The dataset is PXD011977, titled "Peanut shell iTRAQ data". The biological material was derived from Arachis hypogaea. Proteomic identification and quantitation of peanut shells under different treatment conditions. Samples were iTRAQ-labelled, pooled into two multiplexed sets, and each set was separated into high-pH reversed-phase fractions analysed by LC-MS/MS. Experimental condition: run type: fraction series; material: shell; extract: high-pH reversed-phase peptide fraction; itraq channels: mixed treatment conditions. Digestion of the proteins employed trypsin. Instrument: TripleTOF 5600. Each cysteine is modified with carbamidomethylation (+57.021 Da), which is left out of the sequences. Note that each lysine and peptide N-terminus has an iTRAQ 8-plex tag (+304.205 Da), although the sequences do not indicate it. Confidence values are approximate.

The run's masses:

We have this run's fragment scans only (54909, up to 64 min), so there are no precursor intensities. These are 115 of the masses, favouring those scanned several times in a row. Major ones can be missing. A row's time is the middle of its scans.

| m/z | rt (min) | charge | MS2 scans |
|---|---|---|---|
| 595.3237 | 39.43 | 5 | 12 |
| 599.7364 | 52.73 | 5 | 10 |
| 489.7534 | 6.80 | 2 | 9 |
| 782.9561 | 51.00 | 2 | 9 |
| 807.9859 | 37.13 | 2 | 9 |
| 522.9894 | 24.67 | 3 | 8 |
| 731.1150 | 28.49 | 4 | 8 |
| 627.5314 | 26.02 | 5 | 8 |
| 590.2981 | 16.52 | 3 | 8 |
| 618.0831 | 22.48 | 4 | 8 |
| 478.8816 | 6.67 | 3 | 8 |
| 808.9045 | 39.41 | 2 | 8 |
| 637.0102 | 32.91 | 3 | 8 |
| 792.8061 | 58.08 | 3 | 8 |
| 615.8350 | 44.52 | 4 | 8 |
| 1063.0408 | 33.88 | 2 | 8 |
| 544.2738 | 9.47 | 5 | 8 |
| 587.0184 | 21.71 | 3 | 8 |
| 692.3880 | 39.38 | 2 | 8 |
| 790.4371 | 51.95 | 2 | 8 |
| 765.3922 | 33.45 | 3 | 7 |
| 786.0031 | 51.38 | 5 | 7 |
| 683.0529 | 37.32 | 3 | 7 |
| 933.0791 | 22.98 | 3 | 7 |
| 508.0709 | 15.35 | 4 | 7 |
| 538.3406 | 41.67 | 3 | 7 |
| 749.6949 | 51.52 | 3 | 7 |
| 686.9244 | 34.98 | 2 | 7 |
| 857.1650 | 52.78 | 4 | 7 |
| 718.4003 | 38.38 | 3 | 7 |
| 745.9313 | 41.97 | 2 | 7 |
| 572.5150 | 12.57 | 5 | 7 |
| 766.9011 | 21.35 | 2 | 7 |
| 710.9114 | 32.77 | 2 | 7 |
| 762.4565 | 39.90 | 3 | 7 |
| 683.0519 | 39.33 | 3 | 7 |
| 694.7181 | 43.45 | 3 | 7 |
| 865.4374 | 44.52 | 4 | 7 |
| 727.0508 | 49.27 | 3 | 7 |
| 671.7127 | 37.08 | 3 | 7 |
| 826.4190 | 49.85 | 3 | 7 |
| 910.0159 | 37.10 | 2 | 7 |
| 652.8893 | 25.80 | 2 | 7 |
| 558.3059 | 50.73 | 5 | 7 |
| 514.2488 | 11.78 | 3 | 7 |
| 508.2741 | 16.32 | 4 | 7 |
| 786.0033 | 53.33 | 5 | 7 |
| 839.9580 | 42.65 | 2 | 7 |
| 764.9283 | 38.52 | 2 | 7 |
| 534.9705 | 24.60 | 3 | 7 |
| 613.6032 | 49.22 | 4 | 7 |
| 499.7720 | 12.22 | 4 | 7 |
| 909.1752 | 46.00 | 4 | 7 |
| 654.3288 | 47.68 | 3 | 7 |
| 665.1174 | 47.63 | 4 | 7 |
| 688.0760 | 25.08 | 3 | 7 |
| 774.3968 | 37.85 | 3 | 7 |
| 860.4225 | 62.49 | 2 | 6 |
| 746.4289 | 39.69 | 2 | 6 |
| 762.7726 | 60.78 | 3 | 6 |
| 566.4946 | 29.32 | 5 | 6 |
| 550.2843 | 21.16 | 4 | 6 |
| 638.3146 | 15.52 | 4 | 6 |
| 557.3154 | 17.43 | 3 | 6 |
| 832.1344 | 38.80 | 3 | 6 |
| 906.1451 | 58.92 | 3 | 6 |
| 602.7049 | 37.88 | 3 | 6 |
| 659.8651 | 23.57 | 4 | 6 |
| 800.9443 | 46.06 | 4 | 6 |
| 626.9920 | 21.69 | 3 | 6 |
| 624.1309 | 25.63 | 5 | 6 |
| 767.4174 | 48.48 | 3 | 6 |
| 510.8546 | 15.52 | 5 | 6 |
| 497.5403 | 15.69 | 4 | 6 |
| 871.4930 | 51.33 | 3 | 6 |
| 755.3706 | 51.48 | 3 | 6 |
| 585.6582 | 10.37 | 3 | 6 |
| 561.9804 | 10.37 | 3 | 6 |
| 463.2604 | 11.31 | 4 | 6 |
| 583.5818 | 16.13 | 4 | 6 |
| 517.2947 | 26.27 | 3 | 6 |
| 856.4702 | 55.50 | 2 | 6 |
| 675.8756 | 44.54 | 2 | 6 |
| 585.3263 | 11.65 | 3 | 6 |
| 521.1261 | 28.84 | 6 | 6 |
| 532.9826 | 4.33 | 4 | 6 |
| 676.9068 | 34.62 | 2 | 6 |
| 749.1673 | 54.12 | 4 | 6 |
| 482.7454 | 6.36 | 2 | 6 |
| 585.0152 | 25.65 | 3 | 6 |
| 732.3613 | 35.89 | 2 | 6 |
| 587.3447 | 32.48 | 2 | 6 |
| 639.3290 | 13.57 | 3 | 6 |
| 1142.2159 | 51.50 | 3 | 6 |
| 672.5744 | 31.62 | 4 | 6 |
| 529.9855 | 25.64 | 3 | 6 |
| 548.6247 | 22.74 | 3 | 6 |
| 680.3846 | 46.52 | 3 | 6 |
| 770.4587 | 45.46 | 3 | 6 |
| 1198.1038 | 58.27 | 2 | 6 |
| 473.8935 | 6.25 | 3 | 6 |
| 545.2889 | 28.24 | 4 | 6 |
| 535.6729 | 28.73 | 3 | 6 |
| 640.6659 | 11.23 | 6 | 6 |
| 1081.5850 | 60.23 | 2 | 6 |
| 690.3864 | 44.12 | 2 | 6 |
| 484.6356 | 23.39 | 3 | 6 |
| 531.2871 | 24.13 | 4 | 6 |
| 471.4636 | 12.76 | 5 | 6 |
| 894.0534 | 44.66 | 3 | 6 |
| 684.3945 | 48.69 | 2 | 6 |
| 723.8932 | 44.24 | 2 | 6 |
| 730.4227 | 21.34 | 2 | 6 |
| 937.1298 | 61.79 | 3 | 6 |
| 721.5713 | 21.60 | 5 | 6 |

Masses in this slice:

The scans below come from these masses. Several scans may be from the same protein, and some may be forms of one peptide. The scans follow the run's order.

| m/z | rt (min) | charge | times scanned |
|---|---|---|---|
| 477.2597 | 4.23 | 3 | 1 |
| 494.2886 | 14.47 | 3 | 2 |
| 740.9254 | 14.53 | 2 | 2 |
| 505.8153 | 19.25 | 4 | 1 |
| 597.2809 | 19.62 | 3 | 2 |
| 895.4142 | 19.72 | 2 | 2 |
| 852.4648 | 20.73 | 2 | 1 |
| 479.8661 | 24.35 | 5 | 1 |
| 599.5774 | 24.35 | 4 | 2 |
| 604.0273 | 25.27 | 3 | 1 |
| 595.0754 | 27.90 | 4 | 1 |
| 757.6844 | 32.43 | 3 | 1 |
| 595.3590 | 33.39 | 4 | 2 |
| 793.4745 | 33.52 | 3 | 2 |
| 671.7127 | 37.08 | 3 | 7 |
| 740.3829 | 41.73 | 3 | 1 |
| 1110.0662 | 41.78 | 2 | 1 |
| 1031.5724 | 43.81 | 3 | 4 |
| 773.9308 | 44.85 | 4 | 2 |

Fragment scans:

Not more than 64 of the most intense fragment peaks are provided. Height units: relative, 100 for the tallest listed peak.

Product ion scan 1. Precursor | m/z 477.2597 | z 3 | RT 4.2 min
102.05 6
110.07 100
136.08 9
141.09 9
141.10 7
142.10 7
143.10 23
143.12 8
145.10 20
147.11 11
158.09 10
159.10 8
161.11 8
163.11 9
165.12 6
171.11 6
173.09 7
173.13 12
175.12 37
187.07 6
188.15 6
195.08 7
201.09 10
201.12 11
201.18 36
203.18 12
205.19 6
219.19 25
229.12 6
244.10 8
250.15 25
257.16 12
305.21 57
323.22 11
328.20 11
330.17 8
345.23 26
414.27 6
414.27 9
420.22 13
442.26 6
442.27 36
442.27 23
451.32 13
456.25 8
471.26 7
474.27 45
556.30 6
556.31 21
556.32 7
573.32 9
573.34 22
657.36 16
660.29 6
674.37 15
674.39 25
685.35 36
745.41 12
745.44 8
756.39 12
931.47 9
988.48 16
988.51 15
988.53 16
Peak labels:
ion	m/z
y1	175.12
y3	345.23
y4	474.27
y5	573.34
y6	674.39
y7	745.41
y9	931.47
y10	988.51
b1	442.27
b2²⁺	250.15
b3	556.31
b4	685.35
b5	756.39
y1-NH3	158.09
y2-NH3	257.16
y3-NH3	328.20
y4-H2O	456.25
y6-NH3	657.36
b6-H2O²⁺	420.22
a1	414.27
precursor-H2O³⁺	471.26
AV-CO internal	143.12
AV internal	171.11
TV-CO internal	173.13
GE internal	187.07
EA internal	201.09
TV internal	201.12
VE internal	229.12
TVE internal	330.17
Imm-E	102.05
Imm-H	110.07
tag ion	305.21
Top candidate: HGGEATVEAVR (confidence 0.99)
Source protein: Nucleolar complex protein 3 homolog (Ahy_A08g040844, A0A445C0S8)

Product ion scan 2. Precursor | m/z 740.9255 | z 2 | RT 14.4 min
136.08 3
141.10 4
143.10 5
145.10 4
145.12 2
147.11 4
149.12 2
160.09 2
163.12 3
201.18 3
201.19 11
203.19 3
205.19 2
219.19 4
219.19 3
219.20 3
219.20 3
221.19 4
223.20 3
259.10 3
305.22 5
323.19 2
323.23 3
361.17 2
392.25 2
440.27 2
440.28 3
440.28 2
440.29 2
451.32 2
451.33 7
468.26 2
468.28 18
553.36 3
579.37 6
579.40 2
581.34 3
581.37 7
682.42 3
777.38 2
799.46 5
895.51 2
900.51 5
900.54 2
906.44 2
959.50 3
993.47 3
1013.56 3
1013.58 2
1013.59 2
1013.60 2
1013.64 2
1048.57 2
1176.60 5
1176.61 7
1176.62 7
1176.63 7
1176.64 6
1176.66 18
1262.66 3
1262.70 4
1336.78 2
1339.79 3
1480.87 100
Peak labels:
ion	m/z
y1	451.32
y3	579.37
y5	799.46
y6	900.51
y7	1013.59
b1	468.28
b2	581.37
b3	682.42
b6	959.50
a1	440.28
a2	553.36
precursor	1480.87
Imm-Y	136.08
Top candidate: YLTGYGAK (confidence 0.99)
Source protein: Phosphoglycerate kinase (Ahy_B08g090732, A0A444Y0J8)

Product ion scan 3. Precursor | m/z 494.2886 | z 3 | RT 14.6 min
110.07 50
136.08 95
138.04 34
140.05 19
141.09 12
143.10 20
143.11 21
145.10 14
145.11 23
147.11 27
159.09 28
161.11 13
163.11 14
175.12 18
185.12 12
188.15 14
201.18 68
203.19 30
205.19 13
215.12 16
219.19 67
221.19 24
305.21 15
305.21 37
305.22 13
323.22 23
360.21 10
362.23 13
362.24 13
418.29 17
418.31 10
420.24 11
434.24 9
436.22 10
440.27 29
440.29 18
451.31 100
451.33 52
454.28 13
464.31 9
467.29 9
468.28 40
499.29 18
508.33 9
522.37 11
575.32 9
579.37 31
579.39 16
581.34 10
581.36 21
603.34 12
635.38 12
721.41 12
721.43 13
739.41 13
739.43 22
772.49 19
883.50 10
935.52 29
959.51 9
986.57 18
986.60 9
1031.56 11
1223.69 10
Same neutral mass as scan 2, at another charge and at about the same time. The peaks in common include scan 2's b1, b2, b6 and y3.
Peak labels:
ion	m/z
y3	579.37
b1	468.28
b2	581.36
b4	739.43
b6	959.51
b4-H2O	721.41
a1	440.27
Imm-Y	136.08
Top candidate: YLTGYGAK (confidence 0.99)
Source protein: Phosphoglycerate kinase (Ahy_B08g090732, A0A444Y0J8)

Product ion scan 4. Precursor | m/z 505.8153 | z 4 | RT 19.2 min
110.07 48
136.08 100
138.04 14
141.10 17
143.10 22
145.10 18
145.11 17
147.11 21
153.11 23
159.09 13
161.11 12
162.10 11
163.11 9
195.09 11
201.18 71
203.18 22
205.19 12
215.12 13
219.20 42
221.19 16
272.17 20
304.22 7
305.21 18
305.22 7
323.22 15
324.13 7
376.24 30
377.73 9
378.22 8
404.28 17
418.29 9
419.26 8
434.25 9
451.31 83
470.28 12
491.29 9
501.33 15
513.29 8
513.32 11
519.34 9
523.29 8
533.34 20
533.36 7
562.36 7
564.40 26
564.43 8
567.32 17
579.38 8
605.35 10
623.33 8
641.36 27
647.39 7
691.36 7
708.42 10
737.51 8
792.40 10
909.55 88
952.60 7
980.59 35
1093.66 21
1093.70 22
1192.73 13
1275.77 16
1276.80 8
Peak labels:
ion	m/z
y1	451.31
y2	564.40
b1	737.51
b3	909.55
b4	980.59
b5	1093.66
b6	1192.73
b7²⁺	647.39
y8-NH3²⁺	605.35
b7-H2O	1275.77
a4	952.60
Imm-Y	136.08
tag ion	305.21
Top candidate: KGDALVTYLK (confidence 0.99)
Source protein: RRM domain-containing protein (Ahy_A09g043889, A0A445BJ68)

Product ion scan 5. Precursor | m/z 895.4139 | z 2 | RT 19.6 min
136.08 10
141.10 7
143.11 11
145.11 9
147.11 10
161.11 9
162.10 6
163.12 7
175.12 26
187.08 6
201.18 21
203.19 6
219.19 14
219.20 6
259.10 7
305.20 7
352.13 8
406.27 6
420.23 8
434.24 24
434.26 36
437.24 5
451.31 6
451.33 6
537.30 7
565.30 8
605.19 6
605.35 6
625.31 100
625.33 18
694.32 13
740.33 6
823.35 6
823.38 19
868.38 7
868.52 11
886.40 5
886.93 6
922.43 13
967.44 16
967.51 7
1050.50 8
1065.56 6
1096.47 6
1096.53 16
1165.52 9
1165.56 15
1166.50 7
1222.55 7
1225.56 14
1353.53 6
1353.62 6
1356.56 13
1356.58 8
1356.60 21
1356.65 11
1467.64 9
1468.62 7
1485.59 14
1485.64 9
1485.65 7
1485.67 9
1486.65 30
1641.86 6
Peak labels:
ion	m/z
y1	175.12
y3	437.24
y5	625.31
y6	740.33
y10	1225.56
y11	1356.60
b1	434.26
b2	565.30
b4	823.38
b5	922.43
b6	1050.50
b7	1165.52
b8	1222.55
b9	1353.62
y3-NH3	420.23
a1	406.27
a2	537.30
GMY internal	352.13
Imm-Y	136.08
Top candidate: EMEEVQDGMYVR (confidence 0.99)
Source protein: Replication protein A C-terminal domain-containing protein (Ahy_B06g085469, A0A444YUM3)

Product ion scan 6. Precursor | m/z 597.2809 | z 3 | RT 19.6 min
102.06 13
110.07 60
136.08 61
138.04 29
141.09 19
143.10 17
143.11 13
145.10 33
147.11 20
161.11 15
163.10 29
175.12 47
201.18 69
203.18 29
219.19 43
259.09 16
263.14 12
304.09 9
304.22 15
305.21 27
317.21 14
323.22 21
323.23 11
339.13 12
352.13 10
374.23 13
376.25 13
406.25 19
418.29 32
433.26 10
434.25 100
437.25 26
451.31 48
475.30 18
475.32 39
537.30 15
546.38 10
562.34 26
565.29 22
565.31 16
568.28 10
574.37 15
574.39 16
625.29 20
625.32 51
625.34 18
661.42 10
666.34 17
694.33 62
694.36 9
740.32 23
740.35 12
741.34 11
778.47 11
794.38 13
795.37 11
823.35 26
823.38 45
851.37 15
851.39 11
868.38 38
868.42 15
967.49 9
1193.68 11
The same neutral mass as scan 5, at another charge and at about the same time. Recurring here: that scan's b1, b4, y1, y3, y5 and y6.
Peak labels:
ion	m/z
y1	175.12
y3	437.25
y5	625.32
y6	740.35
y8	967.49
b1	434.25
b2	565.29
b3	694.33
b4	823.38
y7-NH3	851.37
a2	537.30
a3	666.34
GMY internal	352.13
Imm-E	102.06
Imm-Y	136.08
tag ion	305.21
Top candidate: EMEEVQDGMYVR (confidence 0.99)
Source protein: Replication protein A C-terminal domain-containing protein (Ahy_B06g085469, A0A444YUM3)

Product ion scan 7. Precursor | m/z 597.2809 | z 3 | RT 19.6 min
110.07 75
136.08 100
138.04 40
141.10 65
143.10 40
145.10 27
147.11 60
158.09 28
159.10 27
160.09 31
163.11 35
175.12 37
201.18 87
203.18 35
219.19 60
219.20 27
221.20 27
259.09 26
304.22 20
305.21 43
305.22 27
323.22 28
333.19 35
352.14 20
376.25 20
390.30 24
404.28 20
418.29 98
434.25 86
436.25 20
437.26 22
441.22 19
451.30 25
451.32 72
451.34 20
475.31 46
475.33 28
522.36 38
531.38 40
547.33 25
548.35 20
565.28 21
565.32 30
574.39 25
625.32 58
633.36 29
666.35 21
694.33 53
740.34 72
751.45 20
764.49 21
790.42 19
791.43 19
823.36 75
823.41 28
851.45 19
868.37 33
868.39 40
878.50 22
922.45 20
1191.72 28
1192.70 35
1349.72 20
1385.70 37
Same precursor as scan 6 and at about the same time. Shared peaks include scan 6's b1, b3, y1, y3, y5 and y6.
Peak labels:
ion	m/z
y1	175.12
y3	437.26
y5	625.32
y6	740.34
y7	868.39
b1	434.25
b3	694.33
b5	922.45
y1-NH3	158.09
a3	666.35
Imm-Y	136.08
tag ion	305.21
Top candidate: EMEEVQDGMYVR (confidence 0.99)
Source protein: Replication protein A C-terminal domain-containing protein (Ahy_B06g085469, A0A444YUM3)

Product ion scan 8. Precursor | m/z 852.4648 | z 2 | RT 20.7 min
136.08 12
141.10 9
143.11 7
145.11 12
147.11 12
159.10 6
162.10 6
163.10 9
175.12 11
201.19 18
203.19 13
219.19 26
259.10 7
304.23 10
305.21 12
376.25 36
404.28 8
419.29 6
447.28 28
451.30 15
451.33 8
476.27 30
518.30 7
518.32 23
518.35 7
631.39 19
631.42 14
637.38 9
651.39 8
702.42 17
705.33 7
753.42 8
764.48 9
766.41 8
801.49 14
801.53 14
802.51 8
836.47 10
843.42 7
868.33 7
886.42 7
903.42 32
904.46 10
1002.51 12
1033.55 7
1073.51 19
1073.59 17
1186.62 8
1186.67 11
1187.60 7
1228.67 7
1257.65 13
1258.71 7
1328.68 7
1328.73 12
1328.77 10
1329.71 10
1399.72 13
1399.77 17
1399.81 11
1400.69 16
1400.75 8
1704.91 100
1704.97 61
Peak labels:
ion	m/z
y1	175.12
y4	476.27
y6	705.33
y8	903.42
y9	1002.51
y11	1186.62
y12	1257.65
y13	1328.68
b1	376.25
b2	447.28
b3	518.32
b4	631.42
b10	1228.67
y8-NH3	886.42
a2	419.29
Top candidate: AAALAVPTNDMAVR (confidence 0.99)
Source protein: Pre-mRNA processing factor 4 (PRP4)-like domain-containing protein (Ahy_A06g026835, A0A445CLW3)

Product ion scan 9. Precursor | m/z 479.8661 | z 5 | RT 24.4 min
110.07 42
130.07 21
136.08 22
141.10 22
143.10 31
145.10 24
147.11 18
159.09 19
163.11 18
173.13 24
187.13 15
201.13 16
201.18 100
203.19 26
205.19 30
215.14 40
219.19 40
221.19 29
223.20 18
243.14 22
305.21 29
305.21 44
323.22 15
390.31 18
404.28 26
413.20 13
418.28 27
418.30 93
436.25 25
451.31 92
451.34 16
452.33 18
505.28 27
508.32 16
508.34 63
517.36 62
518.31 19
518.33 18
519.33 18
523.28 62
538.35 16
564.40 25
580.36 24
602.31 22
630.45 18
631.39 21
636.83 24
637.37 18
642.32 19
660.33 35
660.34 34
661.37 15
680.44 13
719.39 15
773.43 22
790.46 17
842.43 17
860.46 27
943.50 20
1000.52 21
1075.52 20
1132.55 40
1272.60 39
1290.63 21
Peak labels:
ion	m/z
y1	451.31
y2	508.34
y3	637.37
b1	436.25
b2	523.28
b3	660.34
b4	773.43
b5	860.46
b8	1075.52
b9	1132.55
b10²⁺	602.31
b11	1290.63
b2-H2O	505.28
b3-H2O	642.32
b5-H2O	842.43
b6-H2O	943.50
b7-H2O	1000.52
b11-H2O	1272.60
b11-H2O²⁺	636.83
Imm-H	110.07
tag ion	305.21
Top candidate: MSHISTGGGASLELLEGK (confidence 0.99)
Source protein: Phosphoglycerate kinase (Ahy_B08g090732, A0A444Y0J8)

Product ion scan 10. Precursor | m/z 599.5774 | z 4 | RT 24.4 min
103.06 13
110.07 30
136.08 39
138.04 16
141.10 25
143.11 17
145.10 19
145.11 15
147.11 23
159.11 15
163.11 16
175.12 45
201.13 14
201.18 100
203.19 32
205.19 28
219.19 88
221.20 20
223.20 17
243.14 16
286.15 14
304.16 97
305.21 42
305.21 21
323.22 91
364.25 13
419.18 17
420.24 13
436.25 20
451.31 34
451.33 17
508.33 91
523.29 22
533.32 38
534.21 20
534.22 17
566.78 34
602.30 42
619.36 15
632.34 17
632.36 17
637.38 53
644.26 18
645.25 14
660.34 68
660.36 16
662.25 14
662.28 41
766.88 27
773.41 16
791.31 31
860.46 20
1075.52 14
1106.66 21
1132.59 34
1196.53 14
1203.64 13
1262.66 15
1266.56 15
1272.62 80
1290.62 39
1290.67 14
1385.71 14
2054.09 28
Same neutral mass as scan 9, in a different charge state and at about the same time. Recurring here: scan 9's b3, b5, b8, b10²⁺, b11, y1, y2 and y3.
Peak labels:
ion	m/z
y1	451.31
y2	508.33
y3	637.38
b1	436.25
b2	523.29
b3	660.34
b4	773.41
b5	860.46
b8	1075.52
b9	1132.59
b9²⁺	566.78
b10²⁺	602.30
b11	1290.62
b13²⁺	766.88
y3-H2O	619.36
b11-H2O	1272.62
b12-H2O	1385.71
a3	632.34
Imm-H	110.07
tag ion	305.21
Top candidate: MSHISTGGGASLELLEGK (confidence 0.99)
Source protein: Phosphoglycerate kinase (Ahy_B08g090732, A0A444Y0J8)

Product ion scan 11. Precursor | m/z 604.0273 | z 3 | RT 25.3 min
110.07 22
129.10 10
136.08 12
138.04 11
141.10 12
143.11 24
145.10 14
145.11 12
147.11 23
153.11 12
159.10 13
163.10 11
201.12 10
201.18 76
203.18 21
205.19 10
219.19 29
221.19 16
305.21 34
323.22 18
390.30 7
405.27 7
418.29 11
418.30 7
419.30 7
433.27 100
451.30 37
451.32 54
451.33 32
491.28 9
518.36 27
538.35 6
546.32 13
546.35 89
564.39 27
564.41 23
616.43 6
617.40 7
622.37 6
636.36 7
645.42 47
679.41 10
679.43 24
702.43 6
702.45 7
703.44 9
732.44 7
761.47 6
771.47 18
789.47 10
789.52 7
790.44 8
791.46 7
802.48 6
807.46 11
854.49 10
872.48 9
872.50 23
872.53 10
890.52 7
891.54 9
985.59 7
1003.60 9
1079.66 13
Peak labels:
ion	m/z
y1	451.32
y2	564.41
y3	679.43
b1	433.27
b2	546.35
b3	645.42
b4	702.45
b5	789.47
b6	890.52
b7	1003.60
y7-NH3²⁺	546.32
b5-H2O	771.47
b6-H2O	872.50
b7-H2O	985.59
a1	405.27
a2	518.36
tag ion	305.21
Top candidate: QIVGSTLQDLK (confidence 0.99)
Source protein: 1-(5-phosphoribosyl)-5-[(5-phosphoribosylamino)methylideneamino] imidazole-4-carboxamide isomerase HISN3, chloroplastic (Ahy_A02g009809, A0A445EIG0)

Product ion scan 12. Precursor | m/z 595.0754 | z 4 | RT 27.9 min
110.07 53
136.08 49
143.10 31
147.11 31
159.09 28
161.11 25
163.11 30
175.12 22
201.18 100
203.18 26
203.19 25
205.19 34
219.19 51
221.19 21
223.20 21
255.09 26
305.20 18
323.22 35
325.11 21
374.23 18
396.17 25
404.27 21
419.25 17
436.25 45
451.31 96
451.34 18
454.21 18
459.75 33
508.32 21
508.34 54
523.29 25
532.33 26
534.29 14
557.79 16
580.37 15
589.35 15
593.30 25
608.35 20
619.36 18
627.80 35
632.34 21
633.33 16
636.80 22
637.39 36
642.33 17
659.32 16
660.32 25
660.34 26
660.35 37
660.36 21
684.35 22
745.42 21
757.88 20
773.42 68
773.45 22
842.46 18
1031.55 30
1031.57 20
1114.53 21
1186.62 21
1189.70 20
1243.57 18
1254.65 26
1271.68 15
Relative to scan 10, the neutral mass is about 18.01 Da lighter. The peaks in common include scan 10's b1, b2, b3, b4, y1, y2 and y3. Moved by the same mass, divided by the ion's charge: that scan's b10²⁺ to 593.30, b13²⁺ to 757.88.
Peak labels:
ion	m/z
y1	451.31
y2	508.34
y3	637.39
b1	436.25
b2	523.29
b3	660.34
b4	773.42
b9²⁺	557.79
b10²⁺	593.30
b13²⁺	757.88
y3-H2O	619.36
b3-H2O	642.33
b5-H2O	842.46
b11-H2O²⁺	627.80
b12-H2O²⁺	684.35
a3	632.34
Imm-H	110.07
Top candidate: MSHIST[Dehydrated]GGGASLELLEGK (confidence 0.60); or MSHIS[Dehydrated]TGGGASLELLEGK (confidence 0.25)
These differ only in where the modification sits.
Source protein: Phosphoglycerate kinase (Ahy_B08g090732, A0A444Y0J8)

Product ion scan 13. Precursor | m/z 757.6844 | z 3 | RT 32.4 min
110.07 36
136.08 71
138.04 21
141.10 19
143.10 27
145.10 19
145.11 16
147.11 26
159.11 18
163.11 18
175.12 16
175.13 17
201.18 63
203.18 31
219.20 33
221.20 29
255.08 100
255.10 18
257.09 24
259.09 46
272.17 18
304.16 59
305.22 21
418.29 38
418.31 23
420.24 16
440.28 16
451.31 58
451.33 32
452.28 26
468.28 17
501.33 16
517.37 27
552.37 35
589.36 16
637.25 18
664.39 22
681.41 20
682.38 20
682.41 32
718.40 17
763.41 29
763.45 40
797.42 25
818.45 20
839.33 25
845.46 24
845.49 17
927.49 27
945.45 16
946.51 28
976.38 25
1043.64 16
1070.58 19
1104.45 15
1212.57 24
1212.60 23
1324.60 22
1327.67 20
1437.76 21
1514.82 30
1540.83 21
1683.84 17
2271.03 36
Peak labels:
ion	m/z
y1	175.12
y2	304.16
y5	637.25
y7	839.33
y8	976.38
y9	1104.45
b1	418.29
b2	517.37
b4	763.45
Imm-H	110.07
Imm-Y	136.08
tag ion	305.22
Top candidate: LVMDYLQQHSDMSDER (confidence 0.99)
Source protein: Replication protein A C-terminal domain-containing protein (Ahy_B06g085469, A0A444YUM3)

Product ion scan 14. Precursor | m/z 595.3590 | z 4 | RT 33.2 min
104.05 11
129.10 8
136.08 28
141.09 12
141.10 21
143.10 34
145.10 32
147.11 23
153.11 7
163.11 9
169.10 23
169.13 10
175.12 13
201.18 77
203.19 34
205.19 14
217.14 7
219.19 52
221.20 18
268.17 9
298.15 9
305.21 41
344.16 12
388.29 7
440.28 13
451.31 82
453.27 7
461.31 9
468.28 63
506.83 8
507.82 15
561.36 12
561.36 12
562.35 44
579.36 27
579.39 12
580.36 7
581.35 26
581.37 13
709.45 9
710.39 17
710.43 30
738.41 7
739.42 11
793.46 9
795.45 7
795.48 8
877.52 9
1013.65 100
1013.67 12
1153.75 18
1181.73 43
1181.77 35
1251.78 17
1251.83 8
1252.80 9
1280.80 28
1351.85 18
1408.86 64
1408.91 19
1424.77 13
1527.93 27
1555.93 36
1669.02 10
Peak labels:
ion	m/z
y1	451.31
y2	579.36
y3	710.43
b1	468.28
b2	581.35
b3	1013.67
b5	1181.73
b6	1280.80
b7	1351.85
b8	1408.86
b9	1555.93
b10	1669.02
y2-H2O	561.36
y2-NH3	562.35
a1	440.28
a5	1153.75
a9	1527.93
Imm-M	104.05
Imm-Y	136.08
tag ion	305.21
Top candidate: YLKPAVAGFLMQK (confidence 0.99)
Source protein: Phosphoglycerate kinase (Ahy_B08g090732, A0A444Y0J8)

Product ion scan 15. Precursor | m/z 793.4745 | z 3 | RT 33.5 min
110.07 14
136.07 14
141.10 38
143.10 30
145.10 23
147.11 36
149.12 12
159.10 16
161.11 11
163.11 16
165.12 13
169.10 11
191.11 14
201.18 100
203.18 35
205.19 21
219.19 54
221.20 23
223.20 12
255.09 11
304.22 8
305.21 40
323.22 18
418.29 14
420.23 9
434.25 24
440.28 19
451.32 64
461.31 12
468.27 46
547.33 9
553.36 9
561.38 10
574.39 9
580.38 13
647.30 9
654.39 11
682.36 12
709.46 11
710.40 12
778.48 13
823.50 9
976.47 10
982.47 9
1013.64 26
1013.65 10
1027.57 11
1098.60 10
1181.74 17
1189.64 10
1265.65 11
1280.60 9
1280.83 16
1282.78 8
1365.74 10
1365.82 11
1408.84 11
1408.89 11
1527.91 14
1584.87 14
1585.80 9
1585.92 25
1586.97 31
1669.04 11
The same neutral mass as scan 14, in a different charge state and at about the same time. The peaks in common include that scan's b1, b3, b5, b6, b8, b10 and y1.
Peak labels:
ion	m/z
y1	451.32
y4	823.50
b1	468.27
b3	1013.65
b5	1181.74
b6	1280.83
b8	1408.89
b9²⁺	778.48
b10	1669.04
a1	440.28
a2	553.36
Imm-Y	136.07
tag ion	305.21
Top candidate: YLKPAVAGFLMQK (confidence 0.99)
Source protein: Phosphoglycerate kinase (Ahy_B08g090732, A0A444Y0J8)

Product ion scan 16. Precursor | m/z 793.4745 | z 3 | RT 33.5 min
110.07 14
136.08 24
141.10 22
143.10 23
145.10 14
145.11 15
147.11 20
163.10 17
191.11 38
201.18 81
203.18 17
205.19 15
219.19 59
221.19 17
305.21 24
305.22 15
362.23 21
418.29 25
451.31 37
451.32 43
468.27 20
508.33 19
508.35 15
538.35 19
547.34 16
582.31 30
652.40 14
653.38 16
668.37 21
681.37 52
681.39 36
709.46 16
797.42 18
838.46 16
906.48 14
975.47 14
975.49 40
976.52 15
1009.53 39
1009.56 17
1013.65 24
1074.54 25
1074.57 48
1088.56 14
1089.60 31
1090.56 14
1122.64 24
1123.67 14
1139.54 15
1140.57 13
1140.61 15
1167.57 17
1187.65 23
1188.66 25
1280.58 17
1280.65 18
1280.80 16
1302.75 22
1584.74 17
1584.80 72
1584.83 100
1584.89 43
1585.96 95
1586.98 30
The same precursor as scan 15 and at about the same time. Shared peaks include that scan's b3, b6 and y1.
Peak labels:
ion	m/z
y1	451.32
b3	1013.65
b6	1280.80
b4-NH3²⁺	547.34
Imm-Y	136.08
Top candidate: YLKPAVAGFLMQK (confidence 0.90)
Source protein: Phosphoglycerate kinase (Ahy_B08g090732, A0A444Y0J8)

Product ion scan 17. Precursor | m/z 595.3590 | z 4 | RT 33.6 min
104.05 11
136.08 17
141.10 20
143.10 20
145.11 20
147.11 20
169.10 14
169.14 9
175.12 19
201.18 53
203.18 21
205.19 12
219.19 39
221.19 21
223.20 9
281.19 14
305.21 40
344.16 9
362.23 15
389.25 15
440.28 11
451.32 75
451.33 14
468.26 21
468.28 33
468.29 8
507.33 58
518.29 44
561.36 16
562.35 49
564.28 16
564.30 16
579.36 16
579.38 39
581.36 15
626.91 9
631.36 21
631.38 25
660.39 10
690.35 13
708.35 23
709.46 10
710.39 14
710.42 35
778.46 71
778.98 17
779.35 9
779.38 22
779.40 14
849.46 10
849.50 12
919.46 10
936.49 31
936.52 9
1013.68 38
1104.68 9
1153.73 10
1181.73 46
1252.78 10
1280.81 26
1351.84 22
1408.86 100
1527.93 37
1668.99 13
Same precursor as scan 14 and at about the same time. Recurring here: scan 14's b2, b3, b5, b6, b7, b8, y1 and y3.
Peak labels:
ion	m/z
y1	451.32
y2	579.38
y3	710.42
b1	468.28
b2	581.36
b3	1013.68
b3²⁺	507.33
b5	1181.73
b6	1280.81
b7	1351.84
b8	1408.86
b9²⁺	778.46
b10	1668.99
y2-H2O	561.36
y2-NH3	562.35
a1	440.28
PA internal	169.10
Imm-M	104.05
Imm-Y	136.08
tag ion	305.21
Top candidate: YLKPAVAGFLMQK (confidence 0.99)
Source protein: Phosphoglycerate kinase (Ahy_B08g090732, A0A444Y0J8)

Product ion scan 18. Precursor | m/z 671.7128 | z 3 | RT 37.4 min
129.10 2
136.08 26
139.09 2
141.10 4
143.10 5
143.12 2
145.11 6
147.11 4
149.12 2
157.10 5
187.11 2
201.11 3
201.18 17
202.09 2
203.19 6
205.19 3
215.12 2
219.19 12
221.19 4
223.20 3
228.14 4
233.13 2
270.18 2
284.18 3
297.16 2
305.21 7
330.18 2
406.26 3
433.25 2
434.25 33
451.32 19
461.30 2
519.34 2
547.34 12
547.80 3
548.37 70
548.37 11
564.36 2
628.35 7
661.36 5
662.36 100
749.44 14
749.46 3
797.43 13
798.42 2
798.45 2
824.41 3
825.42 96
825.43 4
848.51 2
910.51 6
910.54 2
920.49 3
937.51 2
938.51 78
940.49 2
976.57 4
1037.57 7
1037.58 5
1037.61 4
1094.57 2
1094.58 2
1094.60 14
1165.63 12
Peak labels:
ion	m/z
y1	451.32
y2	548.37
y4	749.44
y5	848.51
y7	976.57
b1	434.25
b2	547.34
b3	662.36
b4	825.43
b5	938.51
b6	1037.58
b7	1094.60
b8	1165.63
a1	406.26
a2	519.34
a4	797.43
a5	910.51
Imm-Y	136.08
tag ion	305.21
Top candidate: ELDYLVGAVSNPK (confidence 0.99)
Source protein: Phosphoglycerate kinase (Ahy_B08g090732, A0A444Y0J8)

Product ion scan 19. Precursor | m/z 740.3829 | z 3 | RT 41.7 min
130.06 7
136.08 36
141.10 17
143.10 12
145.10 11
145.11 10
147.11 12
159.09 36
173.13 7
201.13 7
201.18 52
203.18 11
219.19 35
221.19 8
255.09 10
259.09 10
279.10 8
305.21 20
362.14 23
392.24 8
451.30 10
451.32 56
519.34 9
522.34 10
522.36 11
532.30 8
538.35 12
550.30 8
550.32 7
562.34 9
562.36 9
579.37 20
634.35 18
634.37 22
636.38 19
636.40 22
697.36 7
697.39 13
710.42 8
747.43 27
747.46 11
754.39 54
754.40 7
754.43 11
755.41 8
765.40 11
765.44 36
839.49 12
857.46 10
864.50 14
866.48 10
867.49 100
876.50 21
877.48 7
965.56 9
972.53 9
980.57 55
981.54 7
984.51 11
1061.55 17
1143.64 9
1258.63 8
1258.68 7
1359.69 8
Peak labels:
ion	m/z
y1	451.32
y2	579.37
y3	710.42
b2	519.34
b3	634.37
b4	747.46
b5	876.50
y2-NH3	562.34
Imm-W	159.09
tag ion	305.21
Top candidate: TIDLEQGWDFMQK (confidence 0.99)
Source protein: Cullin-1 (Ahy_B01g055711, A0A445AWW2)

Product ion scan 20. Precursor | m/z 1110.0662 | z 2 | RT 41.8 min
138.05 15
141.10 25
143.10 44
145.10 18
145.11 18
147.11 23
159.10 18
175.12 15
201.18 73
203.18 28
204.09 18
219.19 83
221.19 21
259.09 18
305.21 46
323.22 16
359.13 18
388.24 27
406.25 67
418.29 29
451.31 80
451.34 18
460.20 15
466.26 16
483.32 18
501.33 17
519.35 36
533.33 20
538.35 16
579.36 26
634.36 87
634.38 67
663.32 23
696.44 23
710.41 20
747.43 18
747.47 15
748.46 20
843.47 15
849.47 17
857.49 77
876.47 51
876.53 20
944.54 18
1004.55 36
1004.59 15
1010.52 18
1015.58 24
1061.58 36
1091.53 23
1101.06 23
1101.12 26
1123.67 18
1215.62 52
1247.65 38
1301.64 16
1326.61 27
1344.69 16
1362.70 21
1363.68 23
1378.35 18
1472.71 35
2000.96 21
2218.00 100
Same neutral mass as scan 19, at another charge and at about the same time. Recurring here: scan 19's b2, b3 and y3.
Peak labels:
ion	m/z
y3	710.41
y4	857.49
y7	1215.62
y9	1472.71
b2	519.35
b3	634.36
b6	1004.55
b7	1061.58
b8	1247.65
b9	1362.70
b2-H2O	501.33
b9-H2O	1344.69
GWD internal	359.13
tag ion	305.21
Top candidate: TIDLEQGWDFMQK (confidence 0.99)
Source protein: Cullin-1 (Ahy_B01g055711, A0A445AWW2)

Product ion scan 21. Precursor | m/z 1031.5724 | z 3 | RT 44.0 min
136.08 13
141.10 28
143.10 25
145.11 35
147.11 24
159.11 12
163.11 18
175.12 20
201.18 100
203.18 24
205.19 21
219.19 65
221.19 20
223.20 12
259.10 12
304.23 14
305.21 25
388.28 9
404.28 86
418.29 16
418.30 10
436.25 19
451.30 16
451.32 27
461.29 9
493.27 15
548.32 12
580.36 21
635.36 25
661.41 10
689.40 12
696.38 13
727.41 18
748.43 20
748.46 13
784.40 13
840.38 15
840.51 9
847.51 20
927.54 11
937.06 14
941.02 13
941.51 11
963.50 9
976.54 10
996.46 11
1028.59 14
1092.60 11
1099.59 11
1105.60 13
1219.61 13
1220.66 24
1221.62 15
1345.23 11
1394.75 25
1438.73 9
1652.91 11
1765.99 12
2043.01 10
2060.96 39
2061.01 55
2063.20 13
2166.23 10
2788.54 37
Peak labels:
ion	m/z
y1	451.32
y2	580.36
y3	727.41
y4	840.51
y5	927.54
y6	1028.59
y11²⁺	937.06
y19²⁺	1345.23
b1	404.28
b2	461.29
b3	548.32
b4	635.36
b5	748.46
b6	847.51
b7	976.54
b8	1105.60
b10	1652.91
b11	1765.99
b12²⁺	941.02
b15	2166.23
DKL internal	661.41
Top candidate: VGSSLVEEDKLDLATSLFEK (confidence 0.99)
Source protein: Phosphoglycerate kinase (Ahy_B08g090732, A0A444Y0J8)

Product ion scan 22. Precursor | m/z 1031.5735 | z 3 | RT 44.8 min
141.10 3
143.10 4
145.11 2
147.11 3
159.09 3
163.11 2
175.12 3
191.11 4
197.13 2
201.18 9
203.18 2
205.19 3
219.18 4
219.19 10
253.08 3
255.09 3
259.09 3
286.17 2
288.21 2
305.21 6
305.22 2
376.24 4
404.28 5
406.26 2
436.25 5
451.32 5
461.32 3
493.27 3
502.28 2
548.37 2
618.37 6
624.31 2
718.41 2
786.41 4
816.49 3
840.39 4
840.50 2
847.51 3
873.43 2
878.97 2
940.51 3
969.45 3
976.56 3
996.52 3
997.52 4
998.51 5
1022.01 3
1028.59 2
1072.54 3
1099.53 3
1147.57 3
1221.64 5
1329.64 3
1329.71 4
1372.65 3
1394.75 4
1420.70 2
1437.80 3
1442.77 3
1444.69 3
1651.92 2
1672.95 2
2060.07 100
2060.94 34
The same precursor as scan 21. Shared peaks include scan 21's b1, b6, b7, y1, y4 and y6.
Peak labels:
ion	m/z
y1	451.32
y4	840.50
y6	1028.59
b1	404.28
b6	847.51
b7	976.56
tag ion	305.21
Top candidate: VGSSLVEEDKLDLATSLFEK (confidence 0.90)
Source protein: Phosphoglycerate kinase (Ahy_B08g090732, A0A444Y0J8)

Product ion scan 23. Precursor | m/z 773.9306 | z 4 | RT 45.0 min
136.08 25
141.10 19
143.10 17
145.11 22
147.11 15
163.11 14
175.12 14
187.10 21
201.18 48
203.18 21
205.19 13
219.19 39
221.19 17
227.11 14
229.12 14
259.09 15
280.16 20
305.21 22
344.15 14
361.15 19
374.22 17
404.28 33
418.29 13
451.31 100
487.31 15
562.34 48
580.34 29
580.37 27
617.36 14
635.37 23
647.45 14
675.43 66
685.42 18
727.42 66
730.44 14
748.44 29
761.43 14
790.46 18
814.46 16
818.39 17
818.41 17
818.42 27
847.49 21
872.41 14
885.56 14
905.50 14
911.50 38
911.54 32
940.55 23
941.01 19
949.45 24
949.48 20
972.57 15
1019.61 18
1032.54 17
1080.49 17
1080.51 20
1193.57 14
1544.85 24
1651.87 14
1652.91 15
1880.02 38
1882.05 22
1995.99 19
Same neutral mass as scan 21, in a different charge state. Shared peaks include that scan's b1, b4, b10, b12²⁺, y1, y2 and y3.
Peak labels:
ion	m/z
y1	451.31
y2	580.34
y3	727.42
b1	404.28
b4	635.37
b5	748.44
b10	1652.91
b12²⁺	941.01
y2-H2O	562.34
b4-H2O	617.36
b5-H2O	730.44
tag ion	305.21
Top candidate: VGSSLVEEDKLDLATSLFEK (confidence 0.90)
Source protein: Phosphoglycerate kinase (Ahy_B08g090732, A0A444Y0J8)

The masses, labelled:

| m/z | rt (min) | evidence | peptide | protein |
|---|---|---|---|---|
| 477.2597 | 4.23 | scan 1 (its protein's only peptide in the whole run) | HGGEATVEAVR | Nucleolar complex protein 3 homolog (A0A445C0S8) (rests on one peptide) |
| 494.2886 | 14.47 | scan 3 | YLTGYGAK | Phosphoglycerate kinase (A0A444Y0J8) |
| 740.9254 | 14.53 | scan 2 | YLTGYGAK | Phosphoglycerate kinase (A0A444Y0J8) |
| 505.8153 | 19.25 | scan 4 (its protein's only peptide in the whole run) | KGDALVTYLK | RRM domain-containing protein (A0A445BJ68) (rests on one peptide) |
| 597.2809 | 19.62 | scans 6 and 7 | EMEEVQDGMYVR | Replication protein A C-terminal domain-containing protein (A0A444YUM3) |
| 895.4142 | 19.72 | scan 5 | EMEEVQDGMYVR | Replication protein A C-terminal domain-containing protein (A0A444YUM3) |
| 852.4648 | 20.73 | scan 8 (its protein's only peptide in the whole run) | AAALAVPTNDMAVR | Pre-mRNA processing factor 4 (PRP4)-like domain-containing protein (A0A445CLW3) (rests on one peptide) |
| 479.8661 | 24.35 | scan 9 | MSHISTGGGASLELLEGK | Phosphoglycerate kinase (A0A444Y0J8) |
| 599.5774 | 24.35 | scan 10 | MSHISTGGGASLELLEGK | Phosphoglycerate kinase (A0A444Y0J8) |
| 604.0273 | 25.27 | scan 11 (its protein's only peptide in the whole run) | QIVGSTLQDLK | 1-(5-phosphoribosyl)-5-[(5-phosphoribosylamino)methylideneamino] imidazole-4-carboxamide isomerase HISN3, chloroplastic (A0A445EIG0) (rests on one peptide) |
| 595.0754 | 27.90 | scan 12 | MSHIST[Dehydrated]GGGASLELLEGK (site uncertain) | Phosphoglycerate kinase (A0A444Y0J8) |
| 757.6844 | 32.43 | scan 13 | LVMDYLQQHSDMSDER | Replication protein A C-terminal domain-containing protein (A0A444YUM3) |
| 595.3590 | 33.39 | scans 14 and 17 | YLKPAVAGFLMQK | Phosphoglycerate kinase (A0A444Y0J8) |
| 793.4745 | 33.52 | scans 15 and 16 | YLKPAVAGFLMQK | Phosphoglycerate kinase (A0A444Y0J8) |
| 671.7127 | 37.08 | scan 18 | ELDYLVGAVSNPK | Phosphoglycerate kinase (A0A444Y0J8) |
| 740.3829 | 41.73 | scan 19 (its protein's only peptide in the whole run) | TIDLEQGWDFMQK | Cullin-1 (A0A445AWW2) (rests on one peptide) |
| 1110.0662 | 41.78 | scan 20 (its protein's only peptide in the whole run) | TIDLEQGWDFMQK | Cullin-1 (A0A445AWW2) (rests on one peptide) |
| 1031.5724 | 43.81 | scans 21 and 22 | VGSSLVEEDKLDLATSLFEK | Phosphoglycerate kinase (A0A444Y0J8) |
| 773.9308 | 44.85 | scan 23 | VGSSLVEEDKLDLATSLFEK | Phosphoglycerate kinase (A0A444Y0J8) |

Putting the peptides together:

- Scans 2, 3, 9, 10, 12, 14, 15, 16, 17, 18, 21, 22 and 23: 5 peptides of Phosphoglycerate kinase (Ahy_B08g090732, A0A444Y0J8). These scans cover residues 51-58, 166-191, 238-257 and 400-417 of its 428 residues.
- Scans 5, 6, 7 and 13: 2 peptides of Replication protein A C-terminal domain-containing protein (Ahy_B06g085469, A0A444YUM3). These scans cover residues 114-125 and 221-236 of its 279 residues.